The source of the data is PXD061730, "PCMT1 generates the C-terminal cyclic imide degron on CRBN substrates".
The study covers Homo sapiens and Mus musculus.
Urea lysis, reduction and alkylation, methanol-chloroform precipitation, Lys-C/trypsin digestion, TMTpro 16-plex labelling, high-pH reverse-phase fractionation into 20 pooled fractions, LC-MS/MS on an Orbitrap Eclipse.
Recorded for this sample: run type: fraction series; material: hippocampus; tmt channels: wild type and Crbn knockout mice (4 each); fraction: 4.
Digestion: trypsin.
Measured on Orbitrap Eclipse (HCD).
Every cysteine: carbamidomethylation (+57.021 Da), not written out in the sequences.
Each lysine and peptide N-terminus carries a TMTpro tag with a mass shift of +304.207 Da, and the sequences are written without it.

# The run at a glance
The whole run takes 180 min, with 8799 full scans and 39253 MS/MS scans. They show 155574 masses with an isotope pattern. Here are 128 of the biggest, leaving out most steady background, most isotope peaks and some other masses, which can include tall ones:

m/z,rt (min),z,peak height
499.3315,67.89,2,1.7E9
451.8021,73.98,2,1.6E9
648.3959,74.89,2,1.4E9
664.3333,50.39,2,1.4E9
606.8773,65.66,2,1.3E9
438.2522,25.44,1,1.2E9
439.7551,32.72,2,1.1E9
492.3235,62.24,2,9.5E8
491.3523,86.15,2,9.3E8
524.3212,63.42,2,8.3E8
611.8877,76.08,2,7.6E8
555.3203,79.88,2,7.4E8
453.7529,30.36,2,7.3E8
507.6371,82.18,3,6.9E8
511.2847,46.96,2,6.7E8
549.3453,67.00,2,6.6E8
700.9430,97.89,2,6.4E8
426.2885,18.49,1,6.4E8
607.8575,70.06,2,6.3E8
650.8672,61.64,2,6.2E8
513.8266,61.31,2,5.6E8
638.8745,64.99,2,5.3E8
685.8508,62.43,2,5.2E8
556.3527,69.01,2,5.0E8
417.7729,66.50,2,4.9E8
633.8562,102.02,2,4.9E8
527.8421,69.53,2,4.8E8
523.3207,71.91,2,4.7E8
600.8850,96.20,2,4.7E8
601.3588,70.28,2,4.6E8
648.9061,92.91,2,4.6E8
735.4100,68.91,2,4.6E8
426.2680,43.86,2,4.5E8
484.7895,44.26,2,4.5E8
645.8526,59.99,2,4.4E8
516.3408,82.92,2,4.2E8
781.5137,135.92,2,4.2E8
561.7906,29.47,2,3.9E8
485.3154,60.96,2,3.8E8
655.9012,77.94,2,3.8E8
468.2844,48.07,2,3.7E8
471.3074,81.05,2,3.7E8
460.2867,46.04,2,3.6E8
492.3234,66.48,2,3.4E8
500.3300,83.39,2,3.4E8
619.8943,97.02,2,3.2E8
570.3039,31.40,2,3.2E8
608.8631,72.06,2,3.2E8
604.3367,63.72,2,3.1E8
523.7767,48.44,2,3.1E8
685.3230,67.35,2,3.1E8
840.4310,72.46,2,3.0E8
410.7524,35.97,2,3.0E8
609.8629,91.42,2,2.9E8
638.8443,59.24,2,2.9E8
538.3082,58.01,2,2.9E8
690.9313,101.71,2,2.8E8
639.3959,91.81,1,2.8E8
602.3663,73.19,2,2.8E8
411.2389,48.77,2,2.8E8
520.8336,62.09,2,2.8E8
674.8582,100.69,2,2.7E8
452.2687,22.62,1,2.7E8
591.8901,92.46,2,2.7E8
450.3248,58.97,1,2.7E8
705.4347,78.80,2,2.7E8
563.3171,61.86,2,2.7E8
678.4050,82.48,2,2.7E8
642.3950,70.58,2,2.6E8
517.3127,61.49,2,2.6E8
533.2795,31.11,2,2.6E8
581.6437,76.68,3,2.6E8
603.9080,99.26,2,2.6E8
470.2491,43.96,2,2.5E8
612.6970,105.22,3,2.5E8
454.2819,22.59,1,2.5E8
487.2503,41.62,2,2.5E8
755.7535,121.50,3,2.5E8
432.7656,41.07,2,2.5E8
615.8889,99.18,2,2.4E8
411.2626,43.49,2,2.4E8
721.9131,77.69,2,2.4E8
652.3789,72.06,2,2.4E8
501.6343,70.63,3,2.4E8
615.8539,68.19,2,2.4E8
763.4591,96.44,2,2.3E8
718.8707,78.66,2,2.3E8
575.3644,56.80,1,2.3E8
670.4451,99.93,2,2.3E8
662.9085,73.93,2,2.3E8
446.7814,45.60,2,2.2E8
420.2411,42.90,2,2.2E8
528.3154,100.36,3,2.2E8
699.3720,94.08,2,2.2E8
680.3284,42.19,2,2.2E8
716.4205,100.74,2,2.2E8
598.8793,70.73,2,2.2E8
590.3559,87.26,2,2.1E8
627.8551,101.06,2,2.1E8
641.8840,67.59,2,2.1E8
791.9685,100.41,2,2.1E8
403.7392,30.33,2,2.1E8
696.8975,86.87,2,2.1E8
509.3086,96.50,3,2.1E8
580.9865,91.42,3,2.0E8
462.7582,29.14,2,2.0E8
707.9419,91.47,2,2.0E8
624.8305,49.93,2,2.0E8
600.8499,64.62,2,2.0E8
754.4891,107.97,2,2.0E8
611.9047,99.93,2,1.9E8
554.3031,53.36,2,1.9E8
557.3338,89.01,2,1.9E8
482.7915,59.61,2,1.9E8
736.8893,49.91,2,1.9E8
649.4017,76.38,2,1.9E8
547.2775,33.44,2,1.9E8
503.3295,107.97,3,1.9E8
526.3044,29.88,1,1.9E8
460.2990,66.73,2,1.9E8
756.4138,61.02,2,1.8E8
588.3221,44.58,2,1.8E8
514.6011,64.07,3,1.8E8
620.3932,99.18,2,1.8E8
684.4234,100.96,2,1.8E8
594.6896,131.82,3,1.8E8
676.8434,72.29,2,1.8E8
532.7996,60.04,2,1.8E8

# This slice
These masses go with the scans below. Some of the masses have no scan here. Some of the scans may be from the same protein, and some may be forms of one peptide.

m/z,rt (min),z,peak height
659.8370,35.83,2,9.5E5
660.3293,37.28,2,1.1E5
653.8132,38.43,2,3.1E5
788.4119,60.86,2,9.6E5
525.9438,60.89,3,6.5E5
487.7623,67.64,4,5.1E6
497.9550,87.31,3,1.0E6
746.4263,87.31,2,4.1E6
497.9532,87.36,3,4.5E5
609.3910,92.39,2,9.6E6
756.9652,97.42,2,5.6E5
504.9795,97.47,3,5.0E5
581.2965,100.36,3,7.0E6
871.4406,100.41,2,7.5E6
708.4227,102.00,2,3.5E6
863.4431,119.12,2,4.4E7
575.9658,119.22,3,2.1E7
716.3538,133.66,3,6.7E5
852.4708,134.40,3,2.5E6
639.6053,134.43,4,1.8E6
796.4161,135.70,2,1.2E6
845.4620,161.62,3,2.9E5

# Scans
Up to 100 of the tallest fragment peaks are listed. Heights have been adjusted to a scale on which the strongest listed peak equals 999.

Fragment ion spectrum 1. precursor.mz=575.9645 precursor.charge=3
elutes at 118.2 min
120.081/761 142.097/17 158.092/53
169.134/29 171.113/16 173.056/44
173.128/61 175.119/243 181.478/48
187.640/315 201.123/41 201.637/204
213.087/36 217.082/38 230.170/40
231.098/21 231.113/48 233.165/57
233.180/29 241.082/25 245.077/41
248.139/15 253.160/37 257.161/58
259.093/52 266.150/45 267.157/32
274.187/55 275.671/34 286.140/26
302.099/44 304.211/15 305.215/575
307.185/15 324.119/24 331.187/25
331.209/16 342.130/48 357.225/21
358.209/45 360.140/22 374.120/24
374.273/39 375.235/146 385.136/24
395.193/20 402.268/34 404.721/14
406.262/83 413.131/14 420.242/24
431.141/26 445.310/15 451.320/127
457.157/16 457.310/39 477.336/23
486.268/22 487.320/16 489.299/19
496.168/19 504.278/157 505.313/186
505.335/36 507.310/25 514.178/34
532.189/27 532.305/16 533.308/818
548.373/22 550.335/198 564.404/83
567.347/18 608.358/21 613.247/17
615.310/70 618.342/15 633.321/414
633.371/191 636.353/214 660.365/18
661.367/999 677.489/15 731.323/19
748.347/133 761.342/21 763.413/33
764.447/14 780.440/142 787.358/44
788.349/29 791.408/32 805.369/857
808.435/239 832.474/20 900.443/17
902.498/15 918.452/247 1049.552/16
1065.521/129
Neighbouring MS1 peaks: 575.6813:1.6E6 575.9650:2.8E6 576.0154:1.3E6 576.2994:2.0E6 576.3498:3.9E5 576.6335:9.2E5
Ions assigned: 175.119 = y1 | 274.187 = y2 | 375.235 = y3 | 504.278 = y4 | 633.321 = y5 | 748.347 = y6 | 805.369 = y7 | 918.452 = y8 | 1065.521 = y9 | 402.268 = b1 | 533.308 = b2 | 661.367 = b3 | 808.435 = b4 | 158.092 = y1-NH3 | 257.161 = y2-NH3 | 357.225 = y3-H2O | 358.209 = y3-NH3 | 486.268 = y4-H2O | 615.310 = y5-H2O | 731.323 = y6-NH3 | 787.358 = y7-H2O | 788.349 = y7-NH3 | 900.443 = y8-H2O | 791.408 = b4-NH3 | 374.273 = a1 | 505.313 = a2 | 633.371 = a3 | 780.440 = a4 | 171.113 = internal-LG | 173.056 = internal-GD | 173.128 = internal-TV-CO | 201.123 = internal-TV | 213.087 = internal-ET-H2O | 217.082 = internal-DE-CO | 231.098 = internal-ET | 241.082 = internal-EE-H2O | 245.077 = internal-DE | 259.093 = internal-EE | 286.140 = internal-LGD | 302.099 = internal-GDE | 342.130 = internal-EET-H2O | 360.140 = internal-EET | 374.120 = internal-DEE | 431.141 = internal-GDEE | 120.081 = F immonium | 305.215 = tag ion
Sequences that fit:
  PMQFLGDEETVR 99%
Protein: Phosphoglycerate mutase 1 (Pgam1, Q9DBJ1) (or a close relative)

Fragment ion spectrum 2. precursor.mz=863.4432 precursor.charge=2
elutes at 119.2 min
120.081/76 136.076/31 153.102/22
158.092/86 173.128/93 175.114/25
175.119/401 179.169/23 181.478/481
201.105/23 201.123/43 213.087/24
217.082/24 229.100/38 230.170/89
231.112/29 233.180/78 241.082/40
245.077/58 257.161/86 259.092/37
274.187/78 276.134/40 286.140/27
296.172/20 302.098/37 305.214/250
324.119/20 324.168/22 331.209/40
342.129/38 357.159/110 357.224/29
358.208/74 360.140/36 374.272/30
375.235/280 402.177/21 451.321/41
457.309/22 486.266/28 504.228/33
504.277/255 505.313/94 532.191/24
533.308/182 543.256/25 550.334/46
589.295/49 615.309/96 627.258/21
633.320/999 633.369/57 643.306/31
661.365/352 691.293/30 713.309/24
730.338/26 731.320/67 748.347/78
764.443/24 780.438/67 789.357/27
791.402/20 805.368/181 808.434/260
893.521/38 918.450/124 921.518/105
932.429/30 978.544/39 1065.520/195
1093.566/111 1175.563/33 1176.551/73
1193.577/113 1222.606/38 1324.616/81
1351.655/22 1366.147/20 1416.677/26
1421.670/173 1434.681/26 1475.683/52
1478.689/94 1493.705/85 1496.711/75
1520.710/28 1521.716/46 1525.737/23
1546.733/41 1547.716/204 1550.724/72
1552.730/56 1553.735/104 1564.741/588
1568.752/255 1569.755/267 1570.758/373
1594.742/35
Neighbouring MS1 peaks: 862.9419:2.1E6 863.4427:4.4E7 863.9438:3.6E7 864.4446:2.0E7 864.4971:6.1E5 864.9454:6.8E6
Same neutral mass as scan 1, at another charge. Shared peaks include that scan's y2, y3, y4, y5, y6, y7, y8 and y9.
Ions assigned: 175.119 = y1 | 274.187 = y2 | 375.235 = y3 | 504.277 = y4 | 633.320 = y5 | 748.347 = y6 | 805.368 = y7 | 918.450 = y8 | 1065.520 = y9 | 1193.577 = y10 | 1324.616 = y11 | 533.308 = b2 | 661.365 = b3 | 808.434 = b4 | 921.518 = b5 | 978.544 = b6 | 1093.566 = b7 | 1222.606 = b8 | 1351.655 = b9 | 158.092 = y1-NH3 | 257.161 = y2-NH3 | 357.224 = y3-H2O | 358.208 = y3-NH3 | 486.266 = y4-H2O | 615.309 = y5-H2O | 730.338 = y6-H2O | 731.320 = y6-NH3 | 1175.563 = y10-H2O | 1176.551 = y10-NH3 | 791.402 = b4-NH3 | 1434.681 = b10-H2O | 374.272 = a1 | 505.313 = a2 | 633.369 = a3 | 780.438 = a4 | 893.521 = a5 | 173.128 = internal-TV-CO | 201.123 = internal-TV | 217.082 = internal-DE-CO | 241.082 = internal-EE-H2O | 245.077 = internal-DE | 259.092 = internal-EE | 276.134 = internal-QF | 286.140 = internal-LGD | 302.098 = internal-GDE | 342.129 = internal-EET-H2O | 360.140 = internal-EET | 120.081 = F immonium | 305.214 = tag ion
Sequences that fit:
  PMQFLGDEETVR 99%
Protein: Phosphoglycerate mutase 1 (Pgam1, Q9DBJ1) (or a close relative)

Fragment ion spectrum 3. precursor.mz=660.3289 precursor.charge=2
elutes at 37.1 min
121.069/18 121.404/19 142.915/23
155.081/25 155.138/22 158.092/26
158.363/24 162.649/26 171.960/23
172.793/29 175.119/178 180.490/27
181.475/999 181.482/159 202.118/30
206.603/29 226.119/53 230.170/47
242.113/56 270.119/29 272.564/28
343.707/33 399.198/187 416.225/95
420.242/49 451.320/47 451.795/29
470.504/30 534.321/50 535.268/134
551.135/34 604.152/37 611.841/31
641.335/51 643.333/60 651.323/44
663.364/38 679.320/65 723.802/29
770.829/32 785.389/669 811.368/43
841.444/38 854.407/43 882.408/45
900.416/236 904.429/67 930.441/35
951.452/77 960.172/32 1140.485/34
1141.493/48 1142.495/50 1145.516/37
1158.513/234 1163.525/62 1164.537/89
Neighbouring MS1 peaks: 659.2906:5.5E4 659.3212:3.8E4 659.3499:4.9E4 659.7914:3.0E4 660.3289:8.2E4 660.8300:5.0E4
Ions assigned: 175.119 = y1 | 416.225 = y4 | 641.335 = y6 | 785.389 = y8 | 900.416 = y9 | 420.242 = b1 | 535.268 = b2 | 679.320 = b4 | 904.429 = b6 | 158.092 = y1-NH3 | 399.198 = y4-NH3 | 882.408 = y9-H2O | 651.323 = p-H2O++ | 242.113 = internal-GSP
Sequences that fit:
  DN[+0.9840]GSPQPGSR 99%
Protein: Endoplasmic reticulum transmembrane helix translocase (Atp13a1, Q9EPE9)

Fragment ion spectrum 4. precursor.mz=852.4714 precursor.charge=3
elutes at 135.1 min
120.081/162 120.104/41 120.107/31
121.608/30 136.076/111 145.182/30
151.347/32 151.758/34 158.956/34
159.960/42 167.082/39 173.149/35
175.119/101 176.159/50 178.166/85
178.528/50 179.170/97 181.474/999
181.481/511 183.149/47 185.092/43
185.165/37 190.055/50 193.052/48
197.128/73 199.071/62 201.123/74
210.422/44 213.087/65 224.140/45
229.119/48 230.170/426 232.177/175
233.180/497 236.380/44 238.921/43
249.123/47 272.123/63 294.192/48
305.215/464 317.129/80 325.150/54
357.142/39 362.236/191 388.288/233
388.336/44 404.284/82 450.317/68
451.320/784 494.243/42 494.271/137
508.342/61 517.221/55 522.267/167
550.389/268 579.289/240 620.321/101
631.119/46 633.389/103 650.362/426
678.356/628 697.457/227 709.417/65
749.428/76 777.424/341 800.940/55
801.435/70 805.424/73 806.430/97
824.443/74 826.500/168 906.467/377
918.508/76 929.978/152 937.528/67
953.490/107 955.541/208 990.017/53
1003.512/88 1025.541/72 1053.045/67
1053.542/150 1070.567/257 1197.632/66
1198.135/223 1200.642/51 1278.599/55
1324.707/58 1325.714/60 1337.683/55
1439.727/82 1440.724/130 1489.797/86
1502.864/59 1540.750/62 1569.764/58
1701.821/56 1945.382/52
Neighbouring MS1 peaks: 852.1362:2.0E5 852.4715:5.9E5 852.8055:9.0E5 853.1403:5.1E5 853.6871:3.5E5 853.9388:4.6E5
Ions assigned: 451.320 = y1 | 550.389 = y2 | 697.457 = y3 | 826.500 = y4 | 955.541 = y5 | 1070.567 = y6 | 1502.864 = y7 | 362.236 = b1 | 522.267 = b2 | 579.289 = b3 | 678.356 = b4 | 777.424 = b5 | 906.467 = b6 | 1053.542 = b7 | 800.940 = b9++ | 929.978 = b11++ | 1003.512 = b12++ | 1053.045 = b13++ | 937.528 = y5-H2O | 494.271 = a2 | 650.362 = a4 | 749.428 = a5 | 1025.541 = a7 | 317.129 = internal-CGV | 709.417 = internal-EFK | 824.443 = internal-EFKD | 120.081 = F immonium | 305.215 = tag ion | 801.435 = b9++ iso1
Sequences that fit:
  GCGVVEFKDEEFVK 99%
Protein: Myelin expression factor 2 (Myef2, Q8C854)

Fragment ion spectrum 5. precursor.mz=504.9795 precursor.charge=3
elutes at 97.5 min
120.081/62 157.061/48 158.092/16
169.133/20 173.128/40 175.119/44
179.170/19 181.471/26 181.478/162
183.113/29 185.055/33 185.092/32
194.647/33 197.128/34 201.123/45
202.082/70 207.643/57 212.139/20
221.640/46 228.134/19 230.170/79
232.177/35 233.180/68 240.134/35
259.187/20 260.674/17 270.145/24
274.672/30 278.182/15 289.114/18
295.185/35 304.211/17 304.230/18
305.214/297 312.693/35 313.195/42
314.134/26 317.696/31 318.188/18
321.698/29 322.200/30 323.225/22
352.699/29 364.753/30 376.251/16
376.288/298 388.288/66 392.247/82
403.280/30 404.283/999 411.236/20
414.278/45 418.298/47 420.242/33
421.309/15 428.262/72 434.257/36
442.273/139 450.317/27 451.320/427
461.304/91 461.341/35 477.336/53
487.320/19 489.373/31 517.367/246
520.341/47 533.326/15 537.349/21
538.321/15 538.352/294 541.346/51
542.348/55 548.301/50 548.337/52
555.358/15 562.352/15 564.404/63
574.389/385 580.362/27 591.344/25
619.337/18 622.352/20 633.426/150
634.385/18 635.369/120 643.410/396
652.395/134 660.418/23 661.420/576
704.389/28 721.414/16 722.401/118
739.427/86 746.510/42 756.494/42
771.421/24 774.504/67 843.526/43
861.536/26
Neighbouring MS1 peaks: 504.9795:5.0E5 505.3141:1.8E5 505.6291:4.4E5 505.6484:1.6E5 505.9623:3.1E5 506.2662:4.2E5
Ions assigned: 451.320 = y1 | 538.352 = y2 | 652.395 = y3 | 739.427 = y4 | 404.283 = b1 | 517.367 = b2 | 574.389 = b3 | 661.420 = b4 | 774.504 = b5 | 861.536 = b6 | 520.341 = y2-H2O | 260.674 = y2-H2O++ | 634.385 = y3-H2O | 635.369 = y3-NH3 | 317.696 = y3-H2O++ | 318.188 = y3-NH3++ | 721.414 = y4-H2O | 722.401 = y4-NH3 | 643.410 = b4-H2O | 756.494 = b5-H2O | 843.526 = b6-H2O | 376.288 = a1 | 489.373 = a2 | 633.426 = a4 | 746.510 = a5 | 173.128 = internal-SL-CO | 183.113 = internal-SL-H2O | 201.123 = internal-SL | 202.082 = internal-SN | 289.114 = internal-SNS | 305.214 = tag ion
Sequences that fit:
  VIGSLSNSK 99%
Protein: Endothelin-converting enzyme 1 (Ece1, Q4PZA2)

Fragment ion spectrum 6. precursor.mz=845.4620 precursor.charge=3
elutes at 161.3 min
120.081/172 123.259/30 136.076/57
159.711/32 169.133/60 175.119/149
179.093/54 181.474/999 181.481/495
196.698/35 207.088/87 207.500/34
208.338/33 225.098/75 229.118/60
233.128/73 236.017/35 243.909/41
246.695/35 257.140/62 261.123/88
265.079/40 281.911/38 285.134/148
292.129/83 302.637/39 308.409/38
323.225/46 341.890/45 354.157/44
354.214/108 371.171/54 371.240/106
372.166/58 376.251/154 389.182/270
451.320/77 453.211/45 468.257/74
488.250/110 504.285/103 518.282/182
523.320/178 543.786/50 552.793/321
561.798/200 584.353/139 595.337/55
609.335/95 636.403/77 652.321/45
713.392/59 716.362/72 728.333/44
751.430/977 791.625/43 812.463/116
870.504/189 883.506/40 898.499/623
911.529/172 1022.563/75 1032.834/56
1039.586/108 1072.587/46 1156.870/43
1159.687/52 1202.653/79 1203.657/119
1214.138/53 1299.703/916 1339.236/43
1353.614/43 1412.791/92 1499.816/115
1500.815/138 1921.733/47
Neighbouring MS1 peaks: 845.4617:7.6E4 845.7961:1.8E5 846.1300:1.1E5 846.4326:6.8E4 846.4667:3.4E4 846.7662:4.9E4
Ions assigned: 175.119 = y1 | 371.240 = y3 | 584.353 = y5 | 713.392 = y6 | 812.463 = y7 | 911.529 = y8 | 1039.586 = y9 | 1202.653 = y10 | 1299.703 = y11 | 1412.791 = y12 | 1499.816 = y13 | 376.251 = b1 | 523.320 = b2 | 636.403 = b3 | 751.430 = b4 | 898.499 = b5 | 518.282 = b6++ | 561.798 = b7++ | 354.214 = y3-NH3 | 468.257 = y4-NH3 | 1022.563 = y9-NH3 | 552.793 = b7-H2O++ | 609.335 = b8-H2O++ | 870.504 = a5 | 207.088 = internal-HS-H2O | 225.098 = internal-HS | 229.118 = internal-LD | 233.128 = internal-PY-CO | 257.140 = internal-FH-CO | 261.123 = internal-PY | 285.134 = internal-FH | 292.129 = internal-YQ | 354.157 = internal-FHS-H2O | 372.166 = internal-FHS | 389.182 = internal-PYQ | 488.250 = internal-PYQV | 716.362 = internal-PYQVVE | 120.081 = F immonium | 136.076 = Y immonium | 1500.815 = y13 iso1
Sequences that fit:
  AFLDFHSLPYQVVEVNPVR 99%
Protein: Prostaglandin E synthase 2 (Ptges2, Q8BWM0)

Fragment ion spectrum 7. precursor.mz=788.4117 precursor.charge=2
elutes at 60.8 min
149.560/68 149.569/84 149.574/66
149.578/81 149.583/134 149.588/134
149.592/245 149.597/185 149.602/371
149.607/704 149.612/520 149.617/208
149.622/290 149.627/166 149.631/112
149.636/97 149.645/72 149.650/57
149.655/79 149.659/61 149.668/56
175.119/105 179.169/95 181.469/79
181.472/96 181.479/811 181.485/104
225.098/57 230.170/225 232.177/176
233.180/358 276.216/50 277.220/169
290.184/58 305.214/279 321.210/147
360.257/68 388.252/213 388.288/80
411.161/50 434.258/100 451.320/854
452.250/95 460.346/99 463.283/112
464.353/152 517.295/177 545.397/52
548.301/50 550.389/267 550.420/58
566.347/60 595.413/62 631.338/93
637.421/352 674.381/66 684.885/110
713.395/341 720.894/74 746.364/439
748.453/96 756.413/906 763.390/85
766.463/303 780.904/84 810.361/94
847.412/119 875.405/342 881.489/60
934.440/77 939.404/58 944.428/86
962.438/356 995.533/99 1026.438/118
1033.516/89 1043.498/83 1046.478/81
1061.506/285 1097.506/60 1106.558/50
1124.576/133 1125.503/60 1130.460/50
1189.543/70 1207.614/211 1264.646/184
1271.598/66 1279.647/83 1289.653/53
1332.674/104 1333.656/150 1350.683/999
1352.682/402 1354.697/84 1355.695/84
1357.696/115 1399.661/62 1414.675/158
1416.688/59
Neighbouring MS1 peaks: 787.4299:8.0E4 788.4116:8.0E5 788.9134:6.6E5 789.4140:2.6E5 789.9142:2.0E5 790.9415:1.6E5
Ions assigned: 451.320 = y1 | 550.389 = y2 | 637.421 = y3 | 766.463 = y4 | 881.489 = y5 | 995.533 = y6 | 1124.576 = y7 | 452.250 = b1 | 810.361 = b4 | 939.404 = b5 | 1026.438 = b6 | 1125.503 = b7 | 748.453 = y4-H2O | 1106.558 = y7-H2O | 517.295 = b2-CH4SO | 631.338 = b3-CH4SO | 746.364 = b4-CH4SO | 875.405 = b5-CH4SO | 962.438 = b6-CH4SO | 1061.506 = b7-CH4SO | 1097.506 = a7 | 756.413 = p-CH4SO++ | 305.214 = tag ion
Sequences that fit:
  M[+15.9949]ENDESVK 99%
Protein: Myelin expression factor 2 (Myef2, Q8C854)

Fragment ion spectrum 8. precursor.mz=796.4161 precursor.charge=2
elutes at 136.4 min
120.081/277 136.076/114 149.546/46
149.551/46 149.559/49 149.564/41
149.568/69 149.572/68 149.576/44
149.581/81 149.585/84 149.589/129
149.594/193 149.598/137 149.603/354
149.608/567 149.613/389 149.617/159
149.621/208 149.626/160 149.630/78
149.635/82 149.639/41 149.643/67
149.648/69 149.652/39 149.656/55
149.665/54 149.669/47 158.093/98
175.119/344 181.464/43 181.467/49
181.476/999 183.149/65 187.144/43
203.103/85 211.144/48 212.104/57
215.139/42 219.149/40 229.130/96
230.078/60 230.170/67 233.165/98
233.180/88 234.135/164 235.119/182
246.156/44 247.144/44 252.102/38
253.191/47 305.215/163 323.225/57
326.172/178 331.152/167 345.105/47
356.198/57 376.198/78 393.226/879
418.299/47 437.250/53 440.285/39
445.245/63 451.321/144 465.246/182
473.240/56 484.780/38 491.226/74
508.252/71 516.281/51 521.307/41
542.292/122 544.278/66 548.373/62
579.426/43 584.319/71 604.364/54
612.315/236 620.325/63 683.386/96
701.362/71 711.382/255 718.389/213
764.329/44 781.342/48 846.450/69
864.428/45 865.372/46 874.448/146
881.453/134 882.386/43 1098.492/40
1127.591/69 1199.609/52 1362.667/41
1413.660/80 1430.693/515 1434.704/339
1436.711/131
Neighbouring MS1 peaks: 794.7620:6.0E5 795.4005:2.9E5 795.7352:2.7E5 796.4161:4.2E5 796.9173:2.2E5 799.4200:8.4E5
Ions assigned: 175.119 = y1 | 246.156 = y2 | 393.226 = y3 | 508.252 = y4 | 718.389 = y6 | 881.453 = y7 | 1127.591 = y9 | 465.246 = b1 | 612.315 = b2 | 711.382 = b3 | 874.448 = b4 | 1199.609 = b7 | 158.093 = y1-NH3 | 229.130 = y2-NH3 | 376.198 = y3-NH3 | 491.226 = y4-NH3 | 701.362 = y6-NH3 | 864.428 = y7-NH3 | 437.250 = a1 | 584.319 = a2 | 683.386 = a3 | 846.450 = a4 | 326.172 = internal-PLD | 473.240 = internal-PLDF | 544.278 = internal-PLDFA | 120.081 = F immonium | 136.076 = Y immonium | 305.215 = tag ion
Sequences that fit:
  CFVYPLDFAR 99%
Protein: ADP/ATP translocase 1 (Slc25a4, P48962) (or a close relative)

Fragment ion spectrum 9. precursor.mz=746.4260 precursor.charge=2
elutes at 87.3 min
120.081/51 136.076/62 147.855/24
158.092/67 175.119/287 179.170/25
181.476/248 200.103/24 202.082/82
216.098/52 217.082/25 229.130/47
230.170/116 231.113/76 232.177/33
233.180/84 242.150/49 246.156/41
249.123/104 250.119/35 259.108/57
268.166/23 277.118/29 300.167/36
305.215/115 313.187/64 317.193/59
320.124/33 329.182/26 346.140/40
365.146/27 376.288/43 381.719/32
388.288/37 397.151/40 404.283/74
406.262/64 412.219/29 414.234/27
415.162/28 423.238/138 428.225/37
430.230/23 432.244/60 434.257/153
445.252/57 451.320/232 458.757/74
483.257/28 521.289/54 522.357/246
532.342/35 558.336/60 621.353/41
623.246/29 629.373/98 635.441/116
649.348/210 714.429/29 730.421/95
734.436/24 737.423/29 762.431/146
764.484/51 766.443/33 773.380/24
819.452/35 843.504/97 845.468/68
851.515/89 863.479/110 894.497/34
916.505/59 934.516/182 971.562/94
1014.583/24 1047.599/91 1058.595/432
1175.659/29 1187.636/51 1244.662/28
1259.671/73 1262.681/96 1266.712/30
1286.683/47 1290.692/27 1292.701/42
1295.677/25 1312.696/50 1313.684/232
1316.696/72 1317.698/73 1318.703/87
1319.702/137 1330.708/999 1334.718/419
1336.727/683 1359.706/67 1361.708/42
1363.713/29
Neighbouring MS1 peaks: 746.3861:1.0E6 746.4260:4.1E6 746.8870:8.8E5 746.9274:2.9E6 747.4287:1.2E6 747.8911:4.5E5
Ions assigned: 175.119 = y1 | 246.156 = y2 | 317.193 = y3 | 445.252 = y4 | 558.336 = y5 | 629.373 = y6 | 730.421 = y7 | 843.504 = y8 | 971.562 = y9 | 1058.595 = y10 | 434.257 = b1 | 521.289 = b2 | 649.348 = b3 | 762.431 = b4 | 863.479 = b5 | 934.516 = b6 | 1047.599 = b7 | 1175.659 = b8 | 158.092 = y1-NH3 | 229.130 = y2-NH3 | 300.167 = y3-NH3 | 428.225 = y4-NH3 | 845.468 = b5-H2O | 916.505 = b6-H2O | 406.262 = a1 | 621.353 = a3 | 734.436 = a4 | 737.423 = p-H2O++ | 313.187 = internal-ALQ | 329.182 = internal-SQL | 414.234 = internal-QLTA | 430.230 = internal-SQLT | 305.215 = tag ion
Sequences that fit:
  ESQLTALQAAR 99%
Protein: Citron Rho-interacting kinase (Cit, P49025)

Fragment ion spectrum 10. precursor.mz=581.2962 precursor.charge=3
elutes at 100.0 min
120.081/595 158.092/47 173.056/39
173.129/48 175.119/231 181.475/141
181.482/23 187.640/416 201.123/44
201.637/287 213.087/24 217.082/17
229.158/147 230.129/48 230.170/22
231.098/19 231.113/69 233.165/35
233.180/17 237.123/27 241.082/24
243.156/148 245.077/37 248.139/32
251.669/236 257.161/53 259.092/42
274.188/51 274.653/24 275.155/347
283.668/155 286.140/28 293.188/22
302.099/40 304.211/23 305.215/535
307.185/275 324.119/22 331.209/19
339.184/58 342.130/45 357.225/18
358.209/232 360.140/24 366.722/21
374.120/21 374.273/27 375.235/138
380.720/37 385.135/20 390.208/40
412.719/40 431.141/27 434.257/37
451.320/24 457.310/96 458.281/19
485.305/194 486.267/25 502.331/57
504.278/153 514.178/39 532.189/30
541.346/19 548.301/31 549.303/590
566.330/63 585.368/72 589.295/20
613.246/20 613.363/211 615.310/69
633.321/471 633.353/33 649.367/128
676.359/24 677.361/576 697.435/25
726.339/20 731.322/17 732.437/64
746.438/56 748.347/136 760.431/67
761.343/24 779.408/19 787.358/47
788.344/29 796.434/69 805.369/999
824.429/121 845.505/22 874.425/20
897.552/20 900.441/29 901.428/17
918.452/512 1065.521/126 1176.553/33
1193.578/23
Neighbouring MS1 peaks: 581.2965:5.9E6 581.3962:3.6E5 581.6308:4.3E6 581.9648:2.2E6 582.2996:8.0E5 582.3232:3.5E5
Relative to scan 2, the neutral mass is about 15.99 Da heavier. Recurring here: scan 2's y3, y4, y5, y6, y7, y8, y9 and y10. Shifted by that mass: that scan's b2 to 549.303, b3 to 677.361, b4 to 824.429.
Ions assigned: 175.119 = y1 | 274.188 = y2 | 375.235 = y3 | 504.278 = y4 | 633.321 = y5 | 748.347 = y6 | 805.369 = y7 | 918.452 = y8 | 1065.521 = y9 | 1193.578 = y10 | 549.303 = b2 | 677.361 = b3 | 824.429 = b4 | 158.092 = y1-NH3 | 257.161 = y2-NH3 | 357.225 = y3-H2O | 358.209 = y3-NH3 | 486.267 = y4-H2O | 615.310 = y5-H2O | 731.322 = y6-NH3 | 787.358 = y7-H2O | 788.344 = y7-NH3 | 900.441 = y8-H2O | 901.428 = y8-NH3 | 1176.553 = y10-NH3 | 485.305 = b2-CH4SO | 613.363 = b3-CH4SO | 760.431 = b4-CH4SO | 374.273 = a1 | 649.367 = a3 | 796.434 = a4 | 173.056 = internal-GD | 173.129 = internal-TV-CO | 201.123 = internal-TV | 213.087 = internal-ET-H2O | 217.082 = internal-DE-CO | 231.098 = internal-ET | 241.082 = internal-EE-H2O | 245.077 = internal-DE | 259.092 = internal-EE | 286.140 = internal-LGD | 302.099 = internal-GDE | 342.130 = internal-EET-H2O | 360.140 = internal-EET | 374.120 = internal-DEE | 431.141 = internal-GDEE | 120.081 = F immonium | 305.215 = tag ion
Sequences that fit:
  PM[+15.9949]QFLGDEETVR 90%
  P[+15.9949]MQFLGDEETVR 5%
These differ only in where the modification sits.
Protein: Phosphoglycerate mutase 1 (Pgam1, Q9DBJ1) (or a close relative)

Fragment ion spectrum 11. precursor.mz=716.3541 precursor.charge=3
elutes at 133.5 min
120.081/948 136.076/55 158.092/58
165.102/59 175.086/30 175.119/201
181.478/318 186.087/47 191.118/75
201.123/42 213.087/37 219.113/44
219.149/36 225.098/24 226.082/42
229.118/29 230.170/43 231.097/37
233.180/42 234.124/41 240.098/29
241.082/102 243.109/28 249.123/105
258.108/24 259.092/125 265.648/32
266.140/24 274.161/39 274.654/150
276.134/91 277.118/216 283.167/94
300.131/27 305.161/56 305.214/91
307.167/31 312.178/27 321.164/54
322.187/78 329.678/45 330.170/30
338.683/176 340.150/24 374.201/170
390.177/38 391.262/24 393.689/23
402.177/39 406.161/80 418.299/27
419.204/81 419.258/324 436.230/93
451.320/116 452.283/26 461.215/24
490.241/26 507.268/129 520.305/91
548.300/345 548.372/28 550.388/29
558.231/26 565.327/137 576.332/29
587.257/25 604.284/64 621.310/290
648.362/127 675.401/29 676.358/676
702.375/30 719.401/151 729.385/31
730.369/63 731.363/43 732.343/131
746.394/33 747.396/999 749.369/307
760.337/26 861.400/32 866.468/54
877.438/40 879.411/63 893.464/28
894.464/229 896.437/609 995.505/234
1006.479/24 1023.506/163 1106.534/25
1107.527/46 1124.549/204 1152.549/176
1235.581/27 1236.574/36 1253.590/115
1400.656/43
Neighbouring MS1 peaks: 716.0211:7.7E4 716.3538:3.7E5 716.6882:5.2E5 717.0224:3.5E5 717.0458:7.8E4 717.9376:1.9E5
Ions assigned: 175.119 = y1 | 322.187 = y2 | 436.230 = y3 | 507.268 = y4 | 621.310 = y5 | 749.369 = y6 | 896.437 = y7 | 995.505 = y8 | 1124.549 = y9 | 1253.590 = y10 | 1400.656 = y11 | 419.258 = b1 | 548.300 = b2 | 676.358 = b3 | 747.396 = b4 | 894.464 = b5 | 1023.506 = b6 | 1152.549 = b7 | 158.092 = y1-NH3 | 305.161 = y2-NH3 | 419.204 = y3-NH3 | 490.241 = y4-NH3 | 604.284 = y5-NH3 | 732.343 = y6-NH3 | 879.411 = y7-NH3 | 1106.534 = y9-H2O | 1107.527 = y9-NH3 | 1235.581 = y10-H2O | 1236.574 = y10-NH3 | 729.385 = b4-H2O | 730.369 = b4-NH3 | 877.438 = b5-NH3 | 1006.479 = b6-NH3 | 391.262 = a1 | 520.305 = a2 | 648.362 = a3 | 719.401 = a4 | 866.468 = a5 | 186.087 = internal-NA | 191.118 = internal-AF-CO | 201.123 = internal-EV-CO | 219.113 = internal-AF | 229.118 = internal-EV | 231.097 = internal-EE-CO | 240.098 = internal-EQ-H2O | 241.082 = internal-EE-H2O | 243.109 = internal-QN | 249.123 = internal-FE-CO | 258.108 = internal-EQ | 259.092 = internal-EE | 276.134 = internal-FQ | 277.118 = internal-FE | 300.131 = internal-NAN | 390.177 = internal-FQN | 406.161 = internal-FEE | 461.215 = internal-FQNA | 120.081 = F immonium | 305.214 = tag ion
Sequences that fit:
  NEQAFEEVFQNANFR 99%
Protein: Replication protein A 70 kDa DNA-binding subunit (Rpa1, Q8VEE4)

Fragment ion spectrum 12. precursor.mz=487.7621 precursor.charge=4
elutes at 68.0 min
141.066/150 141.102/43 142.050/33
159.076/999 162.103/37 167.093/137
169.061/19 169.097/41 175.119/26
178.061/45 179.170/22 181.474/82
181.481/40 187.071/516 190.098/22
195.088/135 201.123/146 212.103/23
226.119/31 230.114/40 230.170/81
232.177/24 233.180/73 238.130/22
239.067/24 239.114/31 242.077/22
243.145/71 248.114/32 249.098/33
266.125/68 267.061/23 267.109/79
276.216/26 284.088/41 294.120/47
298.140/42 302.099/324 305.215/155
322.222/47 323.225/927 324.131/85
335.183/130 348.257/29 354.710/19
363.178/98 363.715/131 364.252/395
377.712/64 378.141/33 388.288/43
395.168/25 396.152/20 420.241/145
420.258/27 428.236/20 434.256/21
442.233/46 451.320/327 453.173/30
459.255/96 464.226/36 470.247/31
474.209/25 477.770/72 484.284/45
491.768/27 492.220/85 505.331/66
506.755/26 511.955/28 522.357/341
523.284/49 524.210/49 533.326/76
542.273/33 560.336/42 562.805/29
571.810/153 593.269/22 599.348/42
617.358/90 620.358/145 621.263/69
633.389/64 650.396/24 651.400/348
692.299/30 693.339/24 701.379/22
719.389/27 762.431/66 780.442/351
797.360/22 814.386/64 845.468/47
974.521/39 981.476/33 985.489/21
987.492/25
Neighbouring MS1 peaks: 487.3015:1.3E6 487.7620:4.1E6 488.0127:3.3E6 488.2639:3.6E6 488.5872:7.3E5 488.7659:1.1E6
Ions assigned: 451.320 = y1 | 522.357 = y2 | 651.400 = y3 | 780.442 = y4 | 459.255 = y5++ | 523.284 = y7++ | 571.810 = y8++ | 420.241 = b1 | 719.389 = b4 | 974.521 = b7 | 505.331 = y2-NH3 | 633.389 = y3-H2O | 762.431 = y4-H2O | 562.805 = y8-H2O++ | 701.379 = b4-H2O | 226.119 = internal-PAG | 266.125 = internal-AGH | 324.131 = internal-GHE | 363.178 = internal-PAGH | 378.141 = internal-HEE-H2O | 395.168 = internal-AGHE | 396.152 = internal-HEE | 453.173 = internal-GHEE | 492.220 = internal-PAGHE | 621.263 = internal-PAGHEE | 305.215 = tag ion
Sequences that fit:
  DADLSPAGHEEAK 99%
Protein: Phosphoglycerate mutase 1 (Pgam1, Q9DBJ1) (or a close relative)

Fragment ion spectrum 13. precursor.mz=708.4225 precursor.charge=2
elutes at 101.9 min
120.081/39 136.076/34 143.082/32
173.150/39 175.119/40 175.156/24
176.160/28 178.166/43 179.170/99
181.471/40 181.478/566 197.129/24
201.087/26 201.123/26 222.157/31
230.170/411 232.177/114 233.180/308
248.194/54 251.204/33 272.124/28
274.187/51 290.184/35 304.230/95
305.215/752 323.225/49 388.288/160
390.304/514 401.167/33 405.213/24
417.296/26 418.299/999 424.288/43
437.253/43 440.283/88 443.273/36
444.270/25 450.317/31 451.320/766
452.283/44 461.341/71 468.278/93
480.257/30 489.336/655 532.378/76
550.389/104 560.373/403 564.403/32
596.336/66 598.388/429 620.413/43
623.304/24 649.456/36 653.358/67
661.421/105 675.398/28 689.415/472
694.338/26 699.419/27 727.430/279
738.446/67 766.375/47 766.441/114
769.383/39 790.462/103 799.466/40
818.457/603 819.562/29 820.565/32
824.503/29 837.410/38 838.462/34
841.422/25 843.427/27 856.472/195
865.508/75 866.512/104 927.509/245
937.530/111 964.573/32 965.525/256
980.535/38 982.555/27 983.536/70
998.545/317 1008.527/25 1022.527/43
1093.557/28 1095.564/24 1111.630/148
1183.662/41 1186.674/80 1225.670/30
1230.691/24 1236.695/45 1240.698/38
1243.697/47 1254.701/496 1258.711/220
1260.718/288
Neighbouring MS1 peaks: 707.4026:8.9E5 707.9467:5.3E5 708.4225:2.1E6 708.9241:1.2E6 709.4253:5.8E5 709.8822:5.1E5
Ions assigned: 451.320 = y1 | 598.388 = y2 | 727.430 = y3 | 856.472 = y4 | 927.509 = y5 | 998.545 = y6 | 418.299 = b1 | 489.336 = b2 | 560.373 = b3 | 689.415 = b4 | 818.457 = b5 | 965.525 = b6 | 838.462 = y4-H2O | 980.535 = y6-H2O | 390.304 = a1 | 461.341 = a2 | 532.378 = a3 | 661.421 = a4 | 790.462 = a5 | 937.530 = a6 | 699.419 = p-H2O++ | 143.082 = internal-AA | 201.087 = internal-AE | 272.124 = internal-AAE | 401.167 = internal-AAEE | 120.081 = F immonium | 305.215 = tag ion
Sequences that fit:
  LAAEEFK 90%
  IAAEEFK 5%
The I/L forms fit the peaks equally well.
Protein: Citron Rho-interacting kinase (Cit, P49025) (or a close relative)

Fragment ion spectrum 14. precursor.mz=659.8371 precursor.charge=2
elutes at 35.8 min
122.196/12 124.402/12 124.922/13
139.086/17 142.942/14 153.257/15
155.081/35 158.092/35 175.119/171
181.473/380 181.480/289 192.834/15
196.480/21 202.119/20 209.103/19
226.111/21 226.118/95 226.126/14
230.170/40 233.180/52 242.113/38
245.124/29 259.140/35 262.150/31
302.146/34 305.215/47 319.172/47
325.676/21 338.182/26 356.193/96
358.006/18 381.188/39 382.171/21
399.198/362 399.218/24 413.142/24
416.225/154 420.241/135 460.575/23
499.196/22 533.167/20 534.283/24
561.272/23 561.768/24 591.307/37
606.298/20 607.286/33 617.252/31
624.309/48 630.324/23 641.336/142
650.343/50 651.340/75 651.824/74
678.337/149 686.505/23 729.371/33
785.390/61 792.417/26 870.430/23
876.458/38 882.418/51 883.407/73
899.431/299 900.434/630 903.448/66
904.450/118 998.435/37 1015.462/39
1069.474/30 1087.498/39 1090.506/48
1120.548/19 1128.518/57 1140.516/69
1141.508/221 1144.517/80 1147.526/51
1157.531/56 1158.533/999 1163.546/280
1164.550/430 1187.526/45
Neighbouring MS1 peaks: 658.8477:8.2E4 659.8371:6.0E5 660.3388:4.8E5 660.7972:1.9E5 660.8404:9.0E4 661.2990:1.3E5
Compared with scan 3, this peptide measures about 0.98 Da lighter. Recurring here: scan 3's b1, y1, y4, y6 and y8. Moved by the same mass: scan 3's b2 to 534.283, b4 to 678.337, b6 to 903.448, y9 to 899.431.
Ions assigned: 175.119 = y1 | 262.150 = y2 | 319.172 = y3 | 416.225 = y4 | 641.336 = y6 | 785.390 = y8 | 899.431 = y9 | 420.241 = b1 | 534.283 = b2 | 591.307 = b3 | 678.337 = b4 | 903.448 = b6 | 158.092 = y1-NH3 | 245.124 = y2-NH3 | 302.146 = y3-NH3 | 399.198 = y4-NH3 | 624.309 = y6-NH3 | 650.343 = a4 | 242.113 = internal-GSP | 305.215 = tag ion
Sequences that fit:
  DNGSPQPGSR 99%
Protein: Endoplasmic reticulum transmembrane helix translocase (Atp13a1, Q9EPE9)

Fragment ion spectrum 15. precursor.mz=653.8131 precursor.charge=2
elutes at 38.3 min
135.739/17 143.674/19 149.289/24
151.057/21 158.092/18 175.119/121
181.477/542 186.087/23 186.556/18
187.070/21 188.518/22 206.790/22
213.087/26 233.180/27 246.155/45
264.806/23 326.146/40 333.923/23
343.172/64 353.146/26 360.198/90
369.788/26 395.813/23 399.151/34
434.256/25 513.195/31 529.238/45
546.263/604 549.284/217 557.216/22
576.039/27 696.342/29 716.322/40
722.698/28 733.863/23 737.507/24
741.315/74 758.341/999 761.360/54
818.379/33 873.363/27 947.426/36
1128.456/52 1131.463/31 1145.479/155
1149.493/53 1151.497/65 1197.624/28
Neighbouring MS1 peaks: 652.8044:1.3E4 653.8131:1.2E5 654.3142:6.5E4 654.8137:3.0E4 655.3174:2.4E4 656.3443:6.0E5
Ions assigned: 175.119 = y1 | 246.155 = y2 | 360.198 = y3 | 546.263 = y5 | 758.341 = y7 | 873.363 = y8 | 434.256 = b1 | 549.284 = b2 | 761.360 = b4 | 818.379 = b5 | 947.426 = b6 | 158.092 = y1-NH3 | 343.172 = y3-NH3 | 529.238 = y5-NH3 | 741.315 = y7-NH3 | 186.087 = internal-NA | 187.070 = internal-GE | 213.087 = internal-DP | 399.151 = internal-PDGE | 513.195 = internal-PDGEN
Sequences that fit:
  EDPDGENAR 99%
Protein: Myelin expression factor 2 (Myef2, Q8C854)

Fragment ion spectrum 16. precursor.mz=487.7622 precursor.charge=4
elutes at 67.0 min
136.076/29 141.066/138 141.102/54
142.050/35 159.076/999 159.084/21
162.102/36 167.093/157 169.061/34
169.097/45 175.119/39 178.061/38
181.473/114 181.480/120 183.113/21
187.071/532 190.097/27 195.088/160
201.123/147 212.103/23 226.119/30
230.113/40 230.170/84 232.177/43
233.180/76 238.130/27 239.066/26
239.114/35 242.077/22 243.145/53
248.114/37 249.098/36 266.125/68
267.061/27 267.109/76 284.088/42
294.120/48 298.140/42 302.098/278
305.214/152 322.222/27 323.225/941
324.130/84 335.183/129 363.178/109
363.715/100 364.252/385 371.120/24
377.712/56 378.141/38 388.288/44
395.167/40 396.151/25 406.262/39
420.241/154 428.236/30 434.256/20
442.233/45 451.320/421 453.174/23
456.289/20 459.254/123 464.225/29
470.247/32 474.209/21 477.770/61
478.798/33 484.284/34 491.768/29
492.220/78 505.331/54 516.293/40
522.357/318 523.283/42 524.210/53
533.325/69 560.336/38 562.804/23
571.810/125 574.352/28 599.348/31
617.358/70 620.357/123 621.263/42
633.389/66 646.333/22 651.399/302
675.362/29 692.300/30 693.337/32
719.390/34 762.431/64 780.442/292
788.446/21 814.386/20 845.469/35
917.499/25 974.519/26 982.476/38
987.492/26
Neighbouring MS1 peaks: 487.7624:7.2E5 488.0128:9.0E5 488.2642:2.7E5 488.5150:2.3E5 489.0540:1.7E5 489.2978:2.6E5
The same precursor as scan 12. The peaks in common include scan 12's b7, y1, y2, y3, y4, y5++, y7++ and y8++.
Ions assigned: 451.320 = y1 | 522.357 = y2 | 651.399 = y3 | 780.442 = y4 | 917.499 = y5 | 459.254 = y5++ | 523.283 = y7++ | 571.810 = y8++ | 420.241 = b1 | 719.390 = b4 | 974.519 = b7 | 505.331 = y2-NH3 | 633.389 = y3-H2O | 762.431 = y4-H2O | 562.804 = y8-H2O++ | 226.119 = internal-PAG | 266.125 = internal-AGH | 324.130 = internal-GHE | 363.178 = internal-PAGH | 378.141 = internal-HEE-H2O | 395.167 = internal-AGHE | 396.151 = internal-HEE | 453.174 = internal-GHEE | 492.220 = internal-PAGHE | 621.263 = internal-PAGHEE | 305.214 = tag ion
Sequences that fit:
  DADLSPAGHEEAK 99%
Protein: Phosphoglycerate mutase 1 (Pgam1, Q9DBJ1) (or a close relative)

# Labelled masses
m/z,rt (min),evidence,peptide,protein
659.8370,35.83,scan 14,DNGSPQPGSR,Atp13a1
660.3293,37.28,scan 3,DN[+0.9840]GSPQPGSR,Atp13a1
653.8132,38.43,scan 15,EDPDGENAR,Myef2
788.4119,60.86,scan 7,M[+15.9949]ENDESVK,Myef2
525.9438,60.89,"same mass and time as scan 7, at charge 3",M[+15.9949]ENDESVK,Myef2
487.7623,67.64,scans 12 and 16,DADLSPAGHEEAK,Pgam1 (or a close relative)
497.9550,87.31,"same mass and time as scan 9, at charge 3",ESQLTALQAAR,Cit
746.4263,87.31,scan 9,ESQLTALQAAR,Cit
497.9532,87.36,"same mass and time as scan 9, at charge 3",ESQLTALQAAR,Cit
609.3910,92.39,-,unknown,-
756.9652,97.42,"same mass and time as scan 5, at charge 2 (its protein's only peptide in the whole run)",VIGSLSNSK,Ece1 (rests on one peptide)
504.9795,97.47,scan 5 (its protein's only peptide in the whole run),VIGSLSNSK,Ece1 (rests on one peptide)
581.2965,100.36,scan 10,PM[+15.9949]QFLGDEETVR (site uncertain),Pgam1 (or a close relative)
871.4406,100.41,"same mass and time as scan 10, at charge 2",PM[+15.9949]QFLGDEETVR (site uncertain),Pgam1 (or a close relative)
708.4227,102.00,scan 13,LAAEEFK,Cit (or a close relative)
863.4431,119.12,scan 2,PMQFLGDEETVR,Pgam1 (or a close relative)
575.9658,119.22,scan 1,PMQFLGDEETVR,Pgam1 (or a close relative)
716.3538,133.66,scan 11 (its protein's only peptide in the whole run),NEQAFEEVFQNANFR,Rpa1 (rests on one peptide)
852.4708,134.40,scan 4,GCGVVEFKDEEFVK,Myef2
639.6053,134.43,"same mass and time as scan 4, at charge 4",GCGVVEFKDEEFVK,Myef2
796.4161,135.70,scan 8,CFVYPLDFAR,Slc25a4 (or a close relative)
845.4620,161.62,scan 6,AFLDFHSLPYQVVEVNPVR,Ptges2

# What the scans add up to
- Scans 1, 2, 10, 12 and 16: 2 peptides of Phosphoglycerate mutase 1 (Pgam1, Q9DBJ1). These scans cover residues 27-39 and 229-240 of its 254 residues. Each could also come from a close relative.
- Scans 4, 7 and 15: 3 peptides of Myelin expression factor 2 (Myef2, Q8C854). These scans cover residues 45-52, 133-146 and 166-174 of its 591 residues.
- Scans 9 and 13: 2 peptides of Citron Rho-interacting kinase (Cit, P49025). These scans cover residues 593-599 and 928-938 of its 2055 residues. 1 of the peptides could also come from a close relative.